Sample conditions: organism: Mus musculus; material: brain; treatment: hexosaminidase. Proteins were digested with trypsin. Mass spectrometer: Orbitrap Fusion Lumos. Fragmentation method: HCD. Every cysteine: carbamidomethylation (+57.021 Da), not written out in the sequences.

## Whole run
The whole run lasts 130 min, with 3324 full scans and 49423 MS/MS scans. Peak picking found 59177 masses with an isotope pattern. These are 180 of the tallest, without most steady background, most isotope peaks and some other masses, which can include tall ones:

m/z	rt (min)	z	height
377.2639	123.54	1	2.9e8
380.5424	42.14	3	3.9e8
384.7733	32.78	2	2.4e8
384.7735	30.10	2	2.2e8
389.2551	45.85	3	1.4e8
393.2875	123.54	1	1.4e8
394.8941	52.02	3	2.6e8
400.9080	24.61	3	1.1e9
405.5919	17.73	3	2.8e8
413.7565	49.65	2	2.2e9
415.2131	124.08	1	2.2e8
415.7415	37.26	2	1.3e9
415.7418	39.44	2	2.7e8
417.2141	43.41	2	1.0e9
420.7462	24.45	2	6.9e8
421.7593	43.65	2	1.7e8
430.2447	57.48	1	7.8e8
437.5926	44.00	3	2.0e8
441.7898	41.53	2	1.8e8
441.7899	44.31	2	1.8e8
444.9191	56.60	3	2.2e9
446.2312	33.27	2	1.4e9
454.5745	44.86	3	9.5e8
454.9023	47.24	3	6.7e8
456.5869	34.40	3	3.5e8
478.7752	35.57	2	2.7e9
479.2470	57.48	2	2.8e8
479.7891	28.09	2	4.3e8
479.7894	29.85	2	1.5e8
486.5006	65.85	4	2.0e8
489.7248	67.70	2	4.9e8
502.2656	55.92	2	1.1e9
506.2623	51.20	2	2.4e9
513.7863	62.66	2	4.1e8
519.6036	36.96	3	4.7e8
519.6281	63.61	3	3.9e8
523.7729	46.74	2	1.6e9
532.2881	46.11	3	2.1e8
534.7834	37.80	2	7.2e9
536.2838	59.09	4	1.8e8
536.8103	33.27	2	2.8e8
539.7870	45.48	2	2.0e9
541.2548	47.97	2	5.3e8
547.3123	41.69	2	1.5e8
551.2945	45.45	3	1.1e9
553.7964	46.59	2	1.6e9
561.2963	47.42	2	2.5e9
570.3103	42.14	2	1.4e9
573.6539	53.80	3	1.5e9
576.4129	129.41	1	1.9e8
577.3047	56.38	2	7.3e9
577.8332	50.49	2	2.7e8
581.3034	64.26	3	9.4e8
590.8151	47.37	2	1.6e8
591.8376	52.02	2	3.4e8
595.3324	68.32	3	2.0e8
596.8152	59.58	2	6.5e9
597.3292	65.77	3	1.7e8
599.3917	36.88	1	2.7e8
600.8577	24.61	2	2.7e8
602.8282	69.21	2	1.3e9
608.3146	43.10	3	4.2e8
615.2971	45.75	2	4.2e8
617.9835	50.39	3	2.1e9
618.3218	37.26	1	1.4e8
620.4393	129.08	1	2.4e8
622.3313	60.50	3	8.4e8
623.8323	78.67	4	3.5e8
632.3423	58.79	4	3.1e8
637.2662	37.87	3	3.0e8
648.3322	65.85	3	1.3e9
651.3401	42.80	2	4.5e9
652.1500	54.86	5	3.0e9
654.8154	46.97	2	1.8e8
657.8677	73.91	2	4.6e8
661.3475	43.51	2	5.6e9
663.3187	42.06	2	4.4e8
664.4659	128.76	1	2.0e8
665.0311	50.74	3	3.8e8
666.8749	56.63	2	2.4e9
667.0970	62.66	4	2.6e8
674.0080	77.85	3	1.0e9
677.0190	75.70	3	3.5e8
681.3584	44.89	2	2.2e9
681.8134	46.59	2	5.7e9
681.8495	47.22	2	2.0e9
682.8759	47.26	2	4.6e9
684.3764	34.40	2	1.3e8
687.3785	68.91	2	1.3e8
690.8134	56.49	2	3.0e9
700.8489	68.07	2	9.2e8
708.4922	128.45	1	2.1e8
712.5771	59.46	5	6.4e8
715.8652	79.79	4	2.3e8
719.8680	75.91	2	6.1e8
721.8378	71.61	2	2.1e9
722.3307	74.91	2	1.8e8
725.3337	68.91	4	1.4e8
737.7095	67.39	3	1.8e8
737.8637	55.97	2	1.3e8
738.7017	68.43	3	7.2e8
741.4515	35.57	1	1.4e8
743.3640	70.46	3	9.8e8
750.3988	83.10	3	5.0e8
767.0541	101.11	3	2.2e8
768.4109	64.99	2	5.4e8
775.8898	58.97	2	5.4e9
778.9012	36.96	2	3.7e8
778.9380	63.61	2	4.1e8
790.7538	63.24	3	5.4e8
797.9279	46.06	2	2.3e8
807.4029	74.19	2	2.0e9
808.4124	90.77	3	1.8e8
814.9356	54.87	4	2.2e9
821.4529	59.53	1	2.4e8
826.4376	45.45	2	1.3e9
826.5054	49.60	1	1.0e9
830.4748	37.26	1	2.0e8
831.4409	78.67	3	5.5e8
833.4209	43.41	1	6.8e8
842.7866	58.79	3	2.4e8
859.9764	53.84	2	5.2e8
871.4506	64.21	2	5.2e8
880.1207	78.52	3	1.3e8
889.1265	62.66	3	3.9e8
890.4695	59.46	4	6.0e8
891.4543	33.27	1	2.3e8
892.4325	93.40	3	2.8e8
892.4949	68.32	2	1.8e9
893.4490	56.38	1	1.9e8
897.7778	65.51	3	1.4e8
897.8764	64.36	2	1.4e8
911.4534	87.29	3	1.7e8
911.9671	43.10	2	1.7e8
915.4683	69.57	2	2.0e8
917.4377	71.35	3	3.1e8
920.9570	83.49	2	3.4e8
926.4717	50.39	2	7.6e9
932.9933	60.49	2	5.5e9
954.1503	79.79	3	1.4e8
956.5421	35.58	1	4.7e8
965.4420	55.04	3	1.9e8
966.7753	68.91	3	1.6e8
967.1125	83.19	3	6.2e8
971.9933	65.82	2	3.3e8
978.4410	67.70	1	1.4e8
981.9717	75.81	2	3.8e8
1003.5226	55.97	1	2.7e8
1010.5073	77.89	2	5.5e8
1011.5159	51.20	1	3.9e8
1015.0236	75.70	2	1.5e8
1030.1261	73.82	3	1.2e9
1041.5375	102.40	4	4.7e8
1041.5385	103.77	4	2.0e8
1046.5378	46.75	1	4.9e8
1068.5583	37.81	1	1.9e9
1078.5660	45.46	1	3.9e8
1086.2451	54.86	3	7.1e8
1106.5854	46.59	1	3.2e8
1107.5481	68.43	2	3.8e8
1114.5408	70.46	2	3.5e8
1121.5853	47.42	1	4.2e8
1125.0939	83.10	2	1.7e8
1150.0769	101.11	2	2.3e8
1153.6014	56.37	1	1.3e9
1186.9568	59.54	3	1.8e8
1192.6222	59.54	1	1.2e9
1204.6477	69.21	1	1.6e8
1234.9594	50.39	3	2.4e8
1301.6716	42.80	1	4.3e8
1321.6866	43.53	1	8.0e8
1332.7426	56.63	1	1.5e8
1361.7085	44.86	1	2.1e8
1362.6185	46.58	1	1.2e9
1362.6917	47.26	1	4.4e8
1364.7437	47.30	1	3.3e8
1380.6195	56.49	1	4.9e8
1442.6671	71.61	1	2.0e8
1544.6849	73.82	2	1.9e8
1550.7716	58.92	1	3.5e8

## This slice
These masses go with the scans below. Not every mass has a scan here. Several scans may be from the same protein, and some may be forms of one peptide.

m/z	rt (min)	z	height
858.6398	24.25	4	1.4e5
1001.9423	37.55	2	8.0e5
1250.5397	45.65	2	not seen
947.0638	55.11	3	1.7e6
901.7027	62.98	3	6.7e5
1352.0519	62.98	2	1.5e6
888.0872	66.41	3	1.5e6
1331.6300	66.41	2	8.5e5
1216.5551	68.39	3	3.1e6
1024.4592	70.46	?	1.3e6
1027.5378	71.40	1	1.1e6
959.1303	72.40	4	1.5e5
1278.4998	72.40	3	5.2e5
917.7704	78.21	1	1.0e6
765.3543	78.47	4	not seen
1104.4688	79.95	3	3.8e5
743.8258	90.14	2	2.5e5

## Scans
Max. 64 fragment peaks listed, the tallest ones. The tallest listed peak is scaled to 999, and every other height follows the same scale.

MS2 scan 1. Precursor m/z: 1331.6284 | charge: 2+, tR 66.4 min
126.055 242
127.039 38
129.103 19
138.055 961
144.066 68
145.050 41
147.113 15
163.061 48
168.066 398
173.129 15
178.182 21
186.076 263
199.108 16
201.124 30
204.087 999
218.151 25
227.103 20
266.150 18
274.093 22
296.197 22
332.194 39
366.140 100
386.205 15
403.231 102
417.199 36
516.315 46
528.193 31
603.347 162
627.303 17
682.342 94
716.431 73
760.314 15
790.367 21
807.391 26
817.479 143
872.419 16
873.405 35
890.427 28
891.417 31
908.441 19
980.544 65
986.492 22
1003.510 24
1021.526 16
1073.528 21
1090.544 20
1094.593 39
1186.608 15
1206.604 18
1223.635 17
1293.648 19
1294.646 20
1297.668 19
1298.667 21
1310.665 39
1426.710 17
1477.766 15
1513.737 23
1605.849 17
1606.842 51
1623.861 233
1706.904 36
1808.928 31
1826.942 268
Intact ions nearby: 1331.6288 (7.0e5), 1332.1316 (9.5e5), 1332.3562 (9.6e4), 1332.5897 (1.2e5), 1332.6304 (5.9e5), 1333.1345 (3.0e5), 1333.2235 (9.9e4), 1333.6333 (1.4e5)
Candidate: LSLSEN(HexNAc2Hex3Fuc1)YTLSIANAK
Confidence: highly likely, 90%
Ion assignments: 129.103 = y1-H2O; 138.055 = HexNAc fragment; 144.066 = HexNAc fragment; 147.113 = y1; 168.066 = HexNAc-2H2O; 173.129 = a2; 186.076 = HexNAc-H2O; 201.124 = b2; 204.087 = HexNAc; 218.151 = y2; 296.197 = b3-H2O; 332.194 = y3; 366.140 = HexHexNAc; 386.205 = y4-NH3; 403.231 = y4; 417.199 = internal-SLSE; 516.315 = y5; 528.193 = Hex2HexNAc; 603.347 = y6; 627.303 = b6-NH3; 716.431 = y7; 790.367 = b7-NH3; 807.391 = b7; 817.479 = y8; 890.427 = b8-H2O; 891.417 = b8-NH3; 908.441 = b8; 980.544 = y9; 1003.510 = b9-H2O; 1021.526 = b9; 1090.544 = b10-H2O; 1094.593 = y10; 1206.604 = y11-NH3; 1223.635 = y11; 1310.665 = y12; 1477.766 = b14; 1623.861 = Y0; 1826.942 = Y1

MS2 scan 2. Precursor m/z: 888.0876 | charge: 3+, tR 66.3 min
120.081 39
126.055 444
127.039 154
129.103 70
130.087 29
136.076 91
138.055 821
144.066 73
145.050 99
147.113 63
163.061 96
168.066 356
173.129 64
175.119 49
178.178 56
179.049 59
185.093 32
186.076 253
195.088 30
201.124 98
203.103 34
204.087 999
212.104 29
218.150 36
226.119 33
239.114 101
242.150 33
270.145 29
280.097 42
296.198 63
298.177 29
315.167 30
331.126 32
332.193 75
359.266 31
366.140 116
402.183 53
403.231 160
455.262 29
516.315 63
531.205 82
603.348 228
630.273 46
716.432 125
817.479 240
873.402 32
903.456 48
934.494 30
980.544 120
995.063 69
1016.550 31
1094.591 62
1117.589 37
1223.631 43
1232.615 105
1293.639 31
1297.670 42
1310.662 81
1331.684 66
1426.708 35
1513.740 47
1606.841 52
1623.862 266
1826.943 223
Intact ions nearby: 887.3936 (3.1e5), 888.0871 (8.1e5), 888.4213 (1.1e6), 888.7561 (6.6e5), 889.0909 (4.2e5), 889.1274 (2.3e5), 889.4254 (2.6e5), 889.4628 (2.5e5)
Candidate: LSLSENYTLSIANAK with an N-glycan of about 1038 Da, composition not settled
Confidence: highly likely, 90%
Ion assignments: 129.103 = y1-H2O; 130.087 = y1-NH3; 136.076 = Imm-Y; 138.055 = HexNAc fragment; 144.066 = HexNAc fragment; 147.113 = y1; 168.066 = HexNAc-2H2O; 173.129 = a2; 186.076 = HexNAc-H2O; 201.124 = b2; 204.087 = HexNAc; 218.150 = y2; 296.198 = b3-H2O; 315.167 = y3-NH3; 331.126 = internal-SEN; 332.193 = y3; 366.140 = HexHexNAc; 403.231 = y4; 516.315 = y5; 603.348 = y6; 716.432 = y7; 817.479 = y8; 980.544 = y9; 1094.591 = y10; 1223.631 = y11; 1293.639 = y12-NH3; 1310.662 = y12; 1623.862 = Y0; 1826.943 = Y1

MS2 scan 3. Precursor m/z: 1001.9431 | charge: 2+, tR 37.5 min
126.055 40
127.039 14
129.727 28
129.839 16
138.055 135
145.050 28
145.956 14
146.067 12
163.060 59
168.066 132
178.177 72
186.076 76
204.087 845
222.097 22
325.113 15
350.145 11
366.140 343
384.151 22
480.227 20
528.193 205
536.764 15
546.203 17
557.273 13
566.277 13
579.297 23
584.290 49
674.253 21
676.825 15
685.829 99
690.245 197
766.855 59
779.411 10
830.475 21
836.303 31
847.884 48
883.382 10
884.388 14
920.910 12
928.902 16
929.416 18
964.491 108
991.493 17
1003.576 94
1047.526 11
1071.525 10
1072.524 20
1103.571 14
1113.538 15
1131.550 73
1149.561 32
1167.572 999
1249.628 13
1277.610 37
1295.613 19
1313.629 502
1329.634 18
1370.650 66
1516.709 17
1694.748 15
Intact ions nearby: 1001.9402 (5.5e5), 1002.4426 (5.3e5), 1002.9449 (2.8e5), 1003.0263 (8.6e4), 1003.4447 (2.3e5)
Candidate: N(HexNAc2Hex3Fuc1)ATVVWM(ox)K
Confidence: highly likely, 90%
Ion assignments: 138.055 = HexNAc fragment; 168.066 = HexNAc-2H2O; 186.076 = HexNAc-H2O; 204.087 = HexNAc; 366.140 = HexHexNAc; 480.227 = y3; 528.193 = Hex2HexNAc; 579.297 = y4; 584.290 = Y1^2; 685.829 = Y2^2; 766.855 = Y3^2; 779.411 = y6; 847.884 = Y4^2; 928.902 = Y5^2; 964.491 = Y0; 1167.572 = Y1; 1313.629 = Y1+Fuc; 1370.650 = Y2; 1516.709 = Y2+Fuc; 1694.748 = Y4

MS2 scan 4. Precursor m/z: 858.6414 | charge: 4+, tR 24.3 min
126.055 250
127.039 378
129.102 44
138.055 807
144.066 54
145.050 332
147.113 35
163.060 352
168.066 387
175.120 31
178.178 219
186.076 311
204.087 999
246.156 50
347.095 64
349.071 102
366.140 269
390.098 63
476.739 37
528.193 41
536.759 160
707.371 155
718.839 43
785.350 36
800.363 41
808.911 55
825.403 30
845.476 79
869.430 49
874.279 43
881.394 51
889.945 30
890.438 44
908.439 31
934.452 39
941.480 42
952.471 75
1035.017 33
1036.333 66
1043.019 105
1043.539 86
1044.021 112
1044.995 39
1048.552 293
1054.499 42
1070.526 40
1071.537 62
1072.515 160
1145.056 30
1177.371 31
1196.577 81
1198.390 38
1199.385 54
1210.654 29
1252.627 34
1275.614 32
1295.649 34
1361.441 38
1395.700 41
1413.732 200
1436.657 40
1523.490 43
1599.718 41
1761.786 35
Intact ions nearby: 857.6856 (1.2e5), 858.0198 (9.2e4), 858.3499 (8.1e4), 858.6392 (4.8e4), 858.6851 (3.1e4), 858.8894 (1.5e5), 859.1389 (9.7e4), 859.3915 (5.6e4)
Candidate: no confident match

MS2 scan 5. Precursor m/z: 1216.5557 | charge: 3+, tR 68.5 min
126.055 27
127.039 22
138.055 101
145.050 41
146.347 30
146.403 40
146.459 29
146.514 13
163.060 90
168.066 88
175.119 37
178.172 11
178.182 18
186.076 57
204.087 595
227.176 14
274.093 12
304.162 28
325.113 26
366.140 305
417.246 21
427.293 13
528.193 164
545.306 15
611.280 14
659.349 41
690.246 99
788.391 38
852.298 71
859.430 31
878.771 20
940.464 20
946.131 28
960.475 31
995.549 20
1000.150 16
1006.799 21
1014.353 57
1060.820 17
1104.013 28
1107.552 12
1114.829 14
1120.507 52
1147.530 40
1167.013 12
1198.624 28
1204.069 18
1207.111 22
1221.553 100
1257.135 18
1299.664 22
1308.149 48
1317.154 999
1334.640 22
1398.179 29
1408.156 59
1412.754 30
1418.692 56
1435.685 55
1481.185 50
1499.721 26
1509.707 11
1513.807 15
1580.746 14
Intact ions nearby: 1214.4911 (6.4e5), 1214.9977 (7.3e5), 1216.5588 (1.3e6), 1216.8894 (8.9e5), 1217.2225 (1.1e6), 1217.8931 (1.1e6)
Candidate: IIISPEEN(HexNAc2Hex5)VTLTCTAENQLER at M+1
Confidence: highly likely, 90%
Ion assignments: 138.055 = HexNAc fragment; 168.066 = HexNAc-2H2O; 175.119 = y1; 186.076 = HexNAc-H2O; 204.087 = HexNAc; 227.176 = b2; 304.162 = y2; 366.140 = HexHexNAc; 417.246 = y3; 427.293 = b4; 528.193 = Hex2HexNAc; 545.306 = y4; 611.280 = y10^2; 659.349 = y5; 788.391 = y6; 859.430 = y7; 946.131 = Y2^3; 960.475 = y8; 995.549 = b9; 1000.150 = Y3^3; 1120.507 = y9; 1221.553 = y10; 1317.154 = Y1^2; 1334.640 = y11; 1418.692 = Y2^2; 1435.685 = y12; 1499.721 = Y3^2; 1580.746 = Y4^2

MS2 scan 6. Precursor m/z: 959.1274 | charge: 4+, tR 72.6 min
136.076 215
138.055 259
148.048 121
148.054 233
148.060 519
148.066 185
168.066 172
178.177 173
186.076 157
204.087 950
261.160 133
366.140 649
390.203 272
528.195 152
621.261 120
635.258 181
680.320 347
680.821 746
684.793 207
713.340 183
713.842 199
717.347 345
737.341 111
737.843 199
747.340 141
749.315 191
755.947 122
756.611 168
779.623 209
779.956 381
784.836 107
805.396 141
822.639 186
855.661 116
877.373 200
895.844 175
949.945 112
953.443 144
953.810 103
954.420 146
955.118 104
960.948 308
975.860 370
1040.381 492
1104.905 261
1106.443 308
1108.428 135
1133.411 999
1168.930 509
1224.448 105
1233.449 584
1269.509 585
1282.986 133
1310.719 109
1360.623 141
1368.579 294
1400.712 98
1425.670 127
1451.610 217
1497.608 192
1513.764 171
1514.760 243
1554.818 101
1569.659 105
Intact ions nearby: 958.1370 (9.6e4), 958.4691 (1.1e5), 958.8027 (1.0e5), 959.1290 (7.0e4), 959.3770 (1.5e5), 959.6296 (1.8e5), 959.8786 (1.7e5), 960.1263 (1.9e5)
Candidate: LFEPTECGN(deam)GYVEAGEECDCGFHVECYGVCCK
Confidence: highly likely, 85%
Ion assignments: 136.076 = Imm-Y; 261.160 = b2; 390.203 = b3; 717.347 = b6; 749.315 = y12-H2O^2; 755.947 = y18^3; 779.623 = y19^3; 779.956 = y19^3 13C; 822.639 = y20^3; 855.661 = y21^3; 877.373 = b7; 895.844 = y14^2; 975.860 = y15^2; 1040.381 = y16^2; 1104.905 = y17^2; 1106.443 = b10; 1133.411 = y18^2; 1168.930 = y19^2; 1224.448 = y20-H2O^2; 1233.449 = y20^2; 1269.509 = b11; 1282.986 = y21^2; 1368.579 = b12; 1497.608 = b13

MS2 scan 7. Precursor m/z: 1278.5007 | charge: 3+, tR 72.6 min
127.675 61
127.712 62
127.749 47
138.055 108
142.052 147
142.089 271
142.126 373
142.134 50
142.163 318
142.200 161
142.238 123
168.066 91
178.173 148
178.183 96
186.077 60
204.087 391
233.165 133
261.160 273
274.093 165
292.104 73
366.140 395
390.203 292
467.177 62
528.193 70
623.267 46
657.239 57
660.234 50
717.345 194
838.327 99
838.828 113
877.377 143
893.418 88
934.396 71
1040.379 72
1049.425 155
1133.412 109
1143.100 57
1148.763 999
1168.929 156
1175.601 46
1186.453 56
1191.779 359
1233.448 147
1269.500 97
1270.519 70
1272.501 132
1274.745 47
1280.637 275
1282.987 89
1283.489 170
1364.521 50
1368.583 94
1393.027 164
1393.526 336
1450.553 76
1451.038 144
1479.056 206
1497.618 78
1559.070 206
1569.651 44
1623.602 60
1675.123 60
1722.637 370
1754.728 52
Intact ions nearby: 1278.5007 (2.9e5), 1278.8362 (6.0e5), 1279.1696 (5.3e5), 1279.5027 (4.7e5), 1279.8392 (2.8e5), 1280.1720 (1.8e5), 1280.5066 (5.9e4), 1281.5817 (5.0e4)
The same neutral mass as scan 6, in a different charge state and at about the same time. Recurring here: scan 6's b11, b12, b13, y16^2, y18^2, y19^2, y20^2 and y21^2.
Candidate: LFEPTECGN(deam)GYVEAGEECDCGFHVECYGVCCK
Confidence: almost certain, 98%
Ion assignments: 233.165 = a2; 261.160 = b2; 390.203 = b3; 467.177 = y3; 623.267 = y5; 660.234 = internal-PTECGN(deam); 717.345 = b6; 838.327 = y13^2; 838.828 = y13^2 13C; 877.377 = b7; 934.396 = b8; 1040.379 = y16^2; 1049.425 = b9; 1133.412 = y18^2; 1148.763 = y29^3; 1168.929 = y19^2; 1191.779 = y30^3; 1233.448 = y20^2; 1269.500 = b11; 1272.501 = precursor-H2O^3; 1282.987 = y21^2; 1283.489 = y21^2 13C; 1364.521 = y22^2; 1368.583 = b12; 1393.027 = y23^2; 1393.526 = y23^2 13C; 1450.553 = y24^2; 1479.056 = y25^2; 1497.618 = b13; 1559.070 = y26^2; 1623.602 = y27^2; 1722.637 = y29^2; 1754.728 = b16

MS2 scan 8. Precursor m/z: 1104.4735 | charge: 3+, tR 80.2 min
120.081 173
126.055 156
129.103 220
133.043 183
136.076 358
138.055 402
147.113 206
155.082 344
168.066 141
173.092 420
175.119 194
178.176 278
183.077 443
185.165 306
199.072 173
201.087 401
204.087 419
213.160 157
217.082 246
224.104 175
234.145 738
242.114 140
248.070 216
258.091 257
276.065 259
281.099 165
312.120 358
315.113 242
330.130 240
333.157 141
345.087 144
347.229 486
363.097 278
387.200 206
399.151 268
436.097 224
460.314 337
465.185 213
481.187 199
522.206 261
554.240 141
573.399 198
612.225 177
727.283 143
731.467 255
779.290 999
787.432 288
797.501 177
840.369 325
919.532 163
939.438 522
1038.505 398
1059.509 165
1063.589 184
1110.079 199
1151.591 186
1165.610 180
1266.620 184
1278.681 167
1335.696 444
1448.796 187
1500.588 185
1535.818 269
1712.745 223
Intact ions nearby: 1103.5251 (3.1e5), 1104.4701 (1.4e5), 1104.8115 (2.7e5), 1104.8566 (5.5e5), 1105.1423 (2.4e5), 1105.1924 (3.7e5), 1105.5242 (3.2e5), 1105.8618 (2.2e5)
Candidate: VIDCSGAHVVLDDDTDVGYVEDGTPCGPSMM
Confidence: highly likely, 90%
Ion assignments: 133.043 = Imm-C(cam); 136.076 = Imm-Y; 185.165 = a2; 213.160 = b2; 224.104 = internal-GPS-H2O; 242.114 = internal-GPS; 281.099 = y2; 315.113 = internal-PCG; 345.087 = internal-DCS-H2O; 363.097 = internal-DCS; 465.185 = y4; 522.206 = y5; 779.290 = y7; 840.369 = b8; 939.438 = b9; 1038.505 = b10; 1151.591 = b11; 1266.620 = b12; 1500.588 = y14; 1712.745 = b16

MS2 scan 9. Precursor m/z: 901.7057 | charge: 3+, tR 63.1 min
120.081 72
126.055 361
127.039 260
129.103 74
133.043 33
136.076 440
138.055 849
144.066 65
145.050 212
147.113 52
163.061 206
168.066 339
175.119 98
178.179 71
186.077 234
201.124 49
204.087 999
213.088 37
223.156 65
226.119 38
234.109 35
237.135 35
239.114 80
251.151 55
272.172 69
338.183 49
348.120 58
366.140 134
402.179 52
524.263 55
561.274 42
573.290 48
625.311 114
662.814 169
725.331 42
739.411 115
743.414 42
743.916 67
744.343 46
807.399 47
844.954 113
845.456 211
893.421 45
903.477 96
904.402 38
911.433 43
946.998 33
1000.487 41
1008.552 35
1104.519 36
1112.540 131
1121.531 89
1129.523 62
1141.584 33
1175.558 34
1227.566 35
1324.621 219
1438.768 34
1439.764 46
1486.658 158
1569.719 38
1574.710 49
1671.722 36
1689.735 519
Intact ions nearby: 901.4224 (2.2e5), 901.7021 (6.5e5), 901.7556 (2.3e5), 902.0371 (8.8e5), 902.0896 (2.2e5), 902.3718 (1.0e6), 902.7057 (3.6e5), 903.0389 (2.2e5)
Candidate: DSYPDGNITWYR plus an N-glycan near 1216 Da; its composition is open
Confidence: highly likely, 90%
Ion assignments: 136.076 = Imm-Y; 138.055 = HexNAc fragment; 144.066 = HexNAc fragment; 168.066 = HexNAc-2H2O; 175.119 = y1; 186.077 = HexNAc-H2O; 204.087 = HexNAc; 213.088 = internal-PD; 338.183 = y2; 348.120 = b3-H2O; 366.140 = HexHexNAc; 524.263 = y3; 561.274 = y9^2; 625.311 = y4; 1104.519 = y9-NH3; 1121.531 = y9; 1486.658 = Y0; 1689.735 = Y1

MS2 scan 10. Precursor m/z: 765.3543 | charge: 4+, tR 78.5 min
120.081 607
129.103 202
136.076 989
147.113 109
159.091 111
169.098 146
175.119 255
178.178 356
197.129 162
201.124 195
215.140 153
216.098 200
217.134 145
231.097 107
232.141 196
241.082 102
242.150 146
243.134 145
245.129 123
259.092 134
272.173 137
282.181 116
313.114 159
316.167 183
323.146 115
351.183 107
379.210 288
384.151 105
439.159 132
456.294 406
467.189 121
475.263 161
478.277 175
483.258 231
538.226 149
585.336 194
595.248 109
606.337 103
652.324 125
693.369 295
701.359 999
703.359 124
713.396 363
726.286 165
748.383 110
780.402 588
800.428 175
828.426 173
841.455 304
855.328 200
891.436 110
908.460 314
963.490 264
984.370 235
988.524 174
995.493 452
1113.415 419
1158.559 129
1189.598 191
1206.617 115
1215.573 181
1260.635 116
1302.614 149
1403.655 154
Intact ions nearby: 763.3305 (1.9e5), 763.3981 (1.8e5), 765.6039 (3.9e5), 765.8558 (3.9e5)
Candidate: DHGEVGMEEEPFALGAEASNFQQEPIAR
Confidence: almost certain, 99%
Ion assignments: 120.081 = Imm-F; 175.119 = y1; 242.150 = internal-ALG; 282.181 = internal-PIA; 316.167 = internal-PFA; 439.159 = b4; 456.294 = y4; 538.226 = b5; 585.336 = y5; 595.248 = b6; 713.396 = y6; 726.286 = b7; 841.455 = y7; 855.328 = b8; 984.370 = b9; 988.524 = y8; 1113.415 = b10; 1189.598 = y10; 1260.635 = y11; 1403.655 = y26^2

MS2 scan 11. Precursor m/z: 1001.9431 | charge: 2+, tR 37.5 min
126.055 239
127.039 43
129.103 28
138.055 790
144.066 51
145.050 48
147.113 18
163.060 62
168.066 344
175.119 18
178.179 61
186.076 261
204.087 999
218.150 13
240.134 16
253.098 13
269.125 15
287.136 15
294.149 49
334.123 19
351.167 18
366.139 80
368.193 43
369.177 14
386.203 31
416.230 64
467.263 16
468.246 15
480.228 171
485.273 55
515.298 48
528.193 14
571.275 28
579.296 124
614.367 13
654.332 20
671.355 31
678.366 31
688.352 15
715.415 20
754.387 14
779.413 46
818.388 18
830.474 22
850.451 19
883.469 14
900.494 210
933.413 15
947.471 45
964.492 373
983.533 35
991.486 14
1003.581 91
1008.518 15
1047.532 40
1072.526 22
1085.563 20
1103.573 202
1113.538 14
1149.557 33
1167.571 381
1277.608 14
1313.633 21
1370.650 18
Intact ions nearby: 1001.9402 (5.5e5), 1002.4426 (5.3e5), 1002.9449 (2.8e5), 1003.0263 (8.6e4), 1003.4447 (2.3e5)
Candidate: N(HexNAc2Hex3Fuc1)ATVVWM(ox)K
Confidence: highly likely, 90%
Ion assignments: 129.103 = y1-H2O; 138.055 = HexNAc fragment; 144.066 = HexNAc fragment; 147.113 = y1; 168.066 = HexNAc-2H2O; 186.076 = HexNAc-H2O; 204.087 = HexNAc; 269.125 = b3-H2O; 287.136 = b3; 294.149 = y2; 334.123 = internal-WM(ox); 366.139 = HexHexNAc; 368.193 = b4-H2O; 369.177 = b4-NH3; 386.203 = b4; 416.230 = y3-CH4SO; 467.263 = b5-H2O; 468.246 = b5-NH3; 480.228 = y3; 485.273 = b5; 515.298 = y4-CH4SO; 528.193 = Hex2HexNAc; 579.296 = y4; 614.367 = y5-CH4SO; 654.332 = b6-NH3; 671.355 = b6; 678.366 = y5; 715.415 = y6-CH4SO; 754.387 = b7-CH4SO; 779.413 = y6; 818.388 = b7; 850.451 = y7; 964.492 = Y0; 1167.571 = Y1; 1313.633 = Y1+Fuc; 1370.650 = Y2

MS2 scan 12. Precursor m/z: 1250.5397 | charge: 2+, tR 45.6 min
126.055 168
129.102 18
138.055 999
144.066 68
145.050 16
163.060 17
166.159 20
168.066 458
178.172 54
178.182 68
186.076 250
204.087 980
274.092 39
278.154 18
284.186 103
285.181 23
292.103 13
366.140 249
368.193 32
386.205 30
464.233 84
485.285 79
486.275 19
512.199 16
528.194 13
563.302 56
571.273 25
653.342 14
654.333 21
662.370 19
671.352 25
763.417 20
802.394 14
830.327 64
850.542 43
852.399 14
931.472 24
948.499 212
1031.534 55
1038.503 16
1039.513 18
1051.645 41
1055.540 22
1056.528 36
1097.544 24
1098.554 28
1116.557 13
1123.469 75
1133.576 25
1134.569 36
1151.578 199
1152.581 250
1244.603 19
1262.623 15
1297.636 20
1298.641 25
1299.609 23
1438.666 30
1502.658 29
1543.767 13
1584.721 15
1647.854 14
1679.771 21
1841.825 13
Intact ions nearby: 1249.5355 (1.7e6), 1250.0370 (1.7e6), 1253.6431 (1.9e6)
Candidate: NATVVWMK carrying about 1550 Da of N-glycan of unsettled composition, taking the precursor as the M+2 isotope peak
Confidence: highly likely, 90%
Ion assignments: 129.102 = y1-H2O; 138.055 = HexNAc fragment; 144.066 = HexNAc fragment; 168.066 = HexNAc-2H2O; 186.076 = HexNAc-H2O; 204.087 = HexNAc; 278.154 = y2; 366.140 = HexHexNAc; 368.193 = b4-H2O; 386.205 = b4; 464.233 = y3; 486.275 = internal-TVVW; 512.199 = HexHexNAcFuc; 528.194 = Hex2HexNAc; 563.302 = y4; 653.342 = b6-H2O; 662.370 = y5; 671.352 = b6; 763.417 = y6; 802.394 = b7; 948.499 = Y0; 1151.578 = Y1; 1152.581 = Y1 13C; 1297.636 = Y1+Fuc; 1298.641 = Y1+Fuc 13C

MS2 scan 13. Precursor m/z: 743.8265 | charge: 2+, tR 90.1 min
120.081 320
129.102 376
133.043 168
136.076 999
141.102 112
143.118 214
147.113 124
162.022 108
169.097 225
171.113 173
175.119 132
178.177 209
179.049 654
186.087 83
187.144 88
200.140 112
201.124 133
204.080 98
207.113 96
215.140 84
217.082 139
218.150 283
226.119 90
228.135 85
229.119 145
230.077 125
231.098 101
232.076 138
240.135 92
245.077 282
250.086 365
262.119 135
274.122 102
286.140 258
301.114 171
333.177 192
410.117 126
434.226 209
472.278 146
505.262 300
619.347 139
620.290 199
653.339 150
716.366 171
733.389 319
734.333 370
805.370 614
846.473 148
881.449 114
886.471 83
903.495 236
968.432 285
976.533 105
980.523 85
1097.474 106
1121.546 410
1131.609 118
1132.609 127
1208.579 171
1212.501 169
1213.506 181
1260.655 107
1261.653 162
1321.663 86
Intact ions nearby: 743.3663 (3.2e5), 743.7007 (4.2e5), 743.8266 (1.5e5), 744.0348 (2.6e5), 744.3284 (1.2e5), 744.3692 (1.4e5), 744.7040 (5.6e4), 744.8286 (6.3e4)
Candidate: LDGLYECILCAC
Confidence: more likely than not, 75%
Ion assignments: 133.043 = Imm-C(cam); 136.076 = Imm-Y; 179.049 = y1; 201.124 = a2; 229.119 = b2; 232.076 = y2-H2O; 250.086 = y2; 286.140 = b3; 410.117 = y3

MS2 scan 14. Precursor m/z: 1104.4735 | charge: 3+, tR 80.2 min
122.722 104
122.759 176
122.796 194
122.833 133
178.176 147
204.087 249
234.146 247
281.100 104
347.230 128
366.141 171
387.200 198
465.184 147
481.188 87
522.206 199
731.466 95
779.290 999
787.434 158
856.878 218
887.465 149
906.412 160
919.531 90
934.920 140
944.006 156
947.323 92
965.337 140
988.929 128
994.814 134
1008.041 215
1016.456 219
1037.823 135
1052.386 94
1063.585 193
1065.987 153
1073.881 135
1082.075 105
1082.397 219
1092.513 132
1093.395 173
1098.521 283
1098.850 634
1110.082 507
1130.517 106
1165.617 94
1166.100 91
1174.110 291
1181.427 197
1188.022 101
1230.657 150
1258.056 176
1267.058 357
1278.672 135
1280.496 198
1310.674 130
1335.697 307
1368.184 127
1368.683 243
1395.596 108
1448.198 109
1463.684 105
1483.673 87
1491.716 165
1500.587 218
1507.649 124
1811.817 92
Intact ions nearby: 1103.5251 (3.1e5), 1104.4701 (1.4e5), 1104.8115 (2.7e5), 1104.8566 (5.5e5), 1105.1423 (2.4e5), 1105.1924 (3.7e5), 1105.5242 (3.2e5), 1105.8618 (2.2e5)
The same precursor as scan 8 and at about the same time. Shared peaks include that scan's y2, y4, y5, y7 and y14.
Candidate: VIDCSGAHVVLDDDTDVGYVEDGTPCGPSMM
Confidence: highly likely, 90%
Ion assignments: 281.100 = y2; 465.184 = y4; 522.206 = y5; 779.290 = y7; 856.878 = b16^2; 906.412 = b17^2; 934.920 = b18^2; 1016.456 = b19^2; 1052.386 = y10; 1065.987 = b20^2; 1130.517 = b21^2; 1181.427 = y11; 1188.022 = b22^2; 1258.056 = b24-H2O^2; 1267.058 = b24^2; 1280.496 = y12; 1395.596 = b26^2; 1500.587 = y14; 1811.817 = b17

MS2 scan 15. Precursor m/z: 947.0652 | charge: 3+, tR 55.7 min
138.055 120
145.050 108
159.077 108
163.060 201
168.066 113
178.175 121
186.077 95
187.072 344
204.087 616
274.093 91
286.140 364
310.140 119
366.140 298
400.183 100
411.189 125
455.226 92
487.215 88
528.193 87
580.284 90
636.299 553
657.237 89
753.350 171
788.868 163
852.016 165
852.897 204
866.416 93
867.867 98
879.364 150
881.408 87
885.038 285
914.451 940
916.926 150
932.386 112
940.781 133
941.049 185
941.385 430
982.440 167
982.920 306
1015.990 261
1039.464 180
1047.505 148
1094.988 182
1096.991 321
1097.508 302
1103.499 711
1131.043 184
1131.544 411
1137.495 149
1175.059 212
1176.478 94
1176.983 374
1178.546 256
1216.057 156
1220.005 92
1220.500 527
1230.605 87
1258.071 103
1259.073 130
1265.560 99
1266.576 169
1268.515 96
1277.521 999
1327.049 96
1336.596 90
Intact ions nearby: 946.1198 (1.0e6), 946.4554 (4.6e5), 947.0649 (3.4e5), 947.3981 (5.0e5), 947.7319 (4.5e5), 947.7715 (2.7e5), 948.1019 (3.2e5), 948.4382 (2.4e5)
Candidate: DAVNSCDITEYCTGDSGQCPPN(deam)LHK
Confidence: more likely than not, 70%
Also possible: DAVNSCDITEYCTGDSGQ(deam)CPPNLHK, less likely, 5%
Ion assignments for the first candidate: 159.077 = a2; 187.072 = b2; 286.140 = b3; 310.140 = internal-PPN(deam); 400.183 = b4; 487.215 = b5; 852.016 = y22^3; 866.416 = y7; 867.867 = y15^2; 885.038 = y23^3; 932.386 = y16^2; 941.049 = precursor-H2O^3; 941.385 = precursor-NH3^3; 982.920 = y17^2; 1176.983 = y20^2; 1220.500 = y21^2; 1268.515 = b11; 1277.521 = y22^2; 1327.049 = y23^2

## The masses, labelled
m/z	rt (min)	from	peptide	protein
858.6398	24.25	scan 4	unknown	-
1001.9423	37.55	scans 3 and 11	N(HexNAc2Hex3Fuc1)ATVVWM(ox)K	Alcam
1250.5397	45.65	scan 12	NATVVWMK carrying about 1550 Da of N-glycan of unsettled composition, taking the precursor as the M+2 isotope peak	Alcam
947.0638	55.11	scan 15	DAVNSCDITEYCTGDSGQCPPN(deam)LHK (uncertain)	Adam23, if the peptide is right
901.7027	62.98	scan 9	DSYPDGNITWYR with an N-glycan of about 1216 Da, composition not settled	Alcam
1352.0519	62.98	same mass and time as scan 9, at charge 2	DSYPDGNITWYR carrying about 1216 Da of N-glycan of unsettled composition	Alcam
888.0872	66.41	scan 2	LSLSENYTLSIANAK carrying about 1038 Da of N-glycan of unsettled composition	Alcam
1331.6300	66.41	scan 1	LSLSEN(HexNAc2Hex3Fuc1)YTLSIANAK	Alcam
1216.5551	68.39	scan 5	IIISPEEN(HexNAc2Hex5)VTLTCTAENQLER at M+1	Alcam
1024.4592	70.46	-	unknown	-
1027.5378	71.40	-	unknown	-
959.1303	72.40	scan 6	LFEPTECGN(deam)GYVEAGEECDCGFHVECYGVCCK	Adam23
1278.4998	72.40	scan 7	LFEPTECGN(deam)GYVEAGEECDCGFHVECYGVCCK	Adam23
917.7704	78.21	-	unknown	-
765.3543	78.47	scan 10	DHGEVGMEEEPFALGAEASNFQQEPIAR	Synpo
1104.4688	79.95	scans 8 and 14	VIDCSGAHVVLDDDTDVGYVEDGTPCGPSMM	Adam23
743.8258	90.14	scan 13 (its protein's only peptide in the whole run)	LDGLYECILCAC (uncertain)	Sdhb, if the peptide is right (rests on one peptide)

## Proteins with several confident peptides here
- Scans 1, 2, 3, 5, 9, 11 and 12: 4 peptides of CD166 antigen (Alcam, Q61490). These scans cover residues 90-104, 161-172, 361-368 and 473-493 of its 583 residues.
- Scans 6, 7, 8 and 14: 2 peptides of Disintegrin and metalloproteinase domain-containing protein 23 (Adam23, Q9R1V7). These scans cover residues 496-527 and 686-716 of its 829 residues. Scan 15 may belong here too.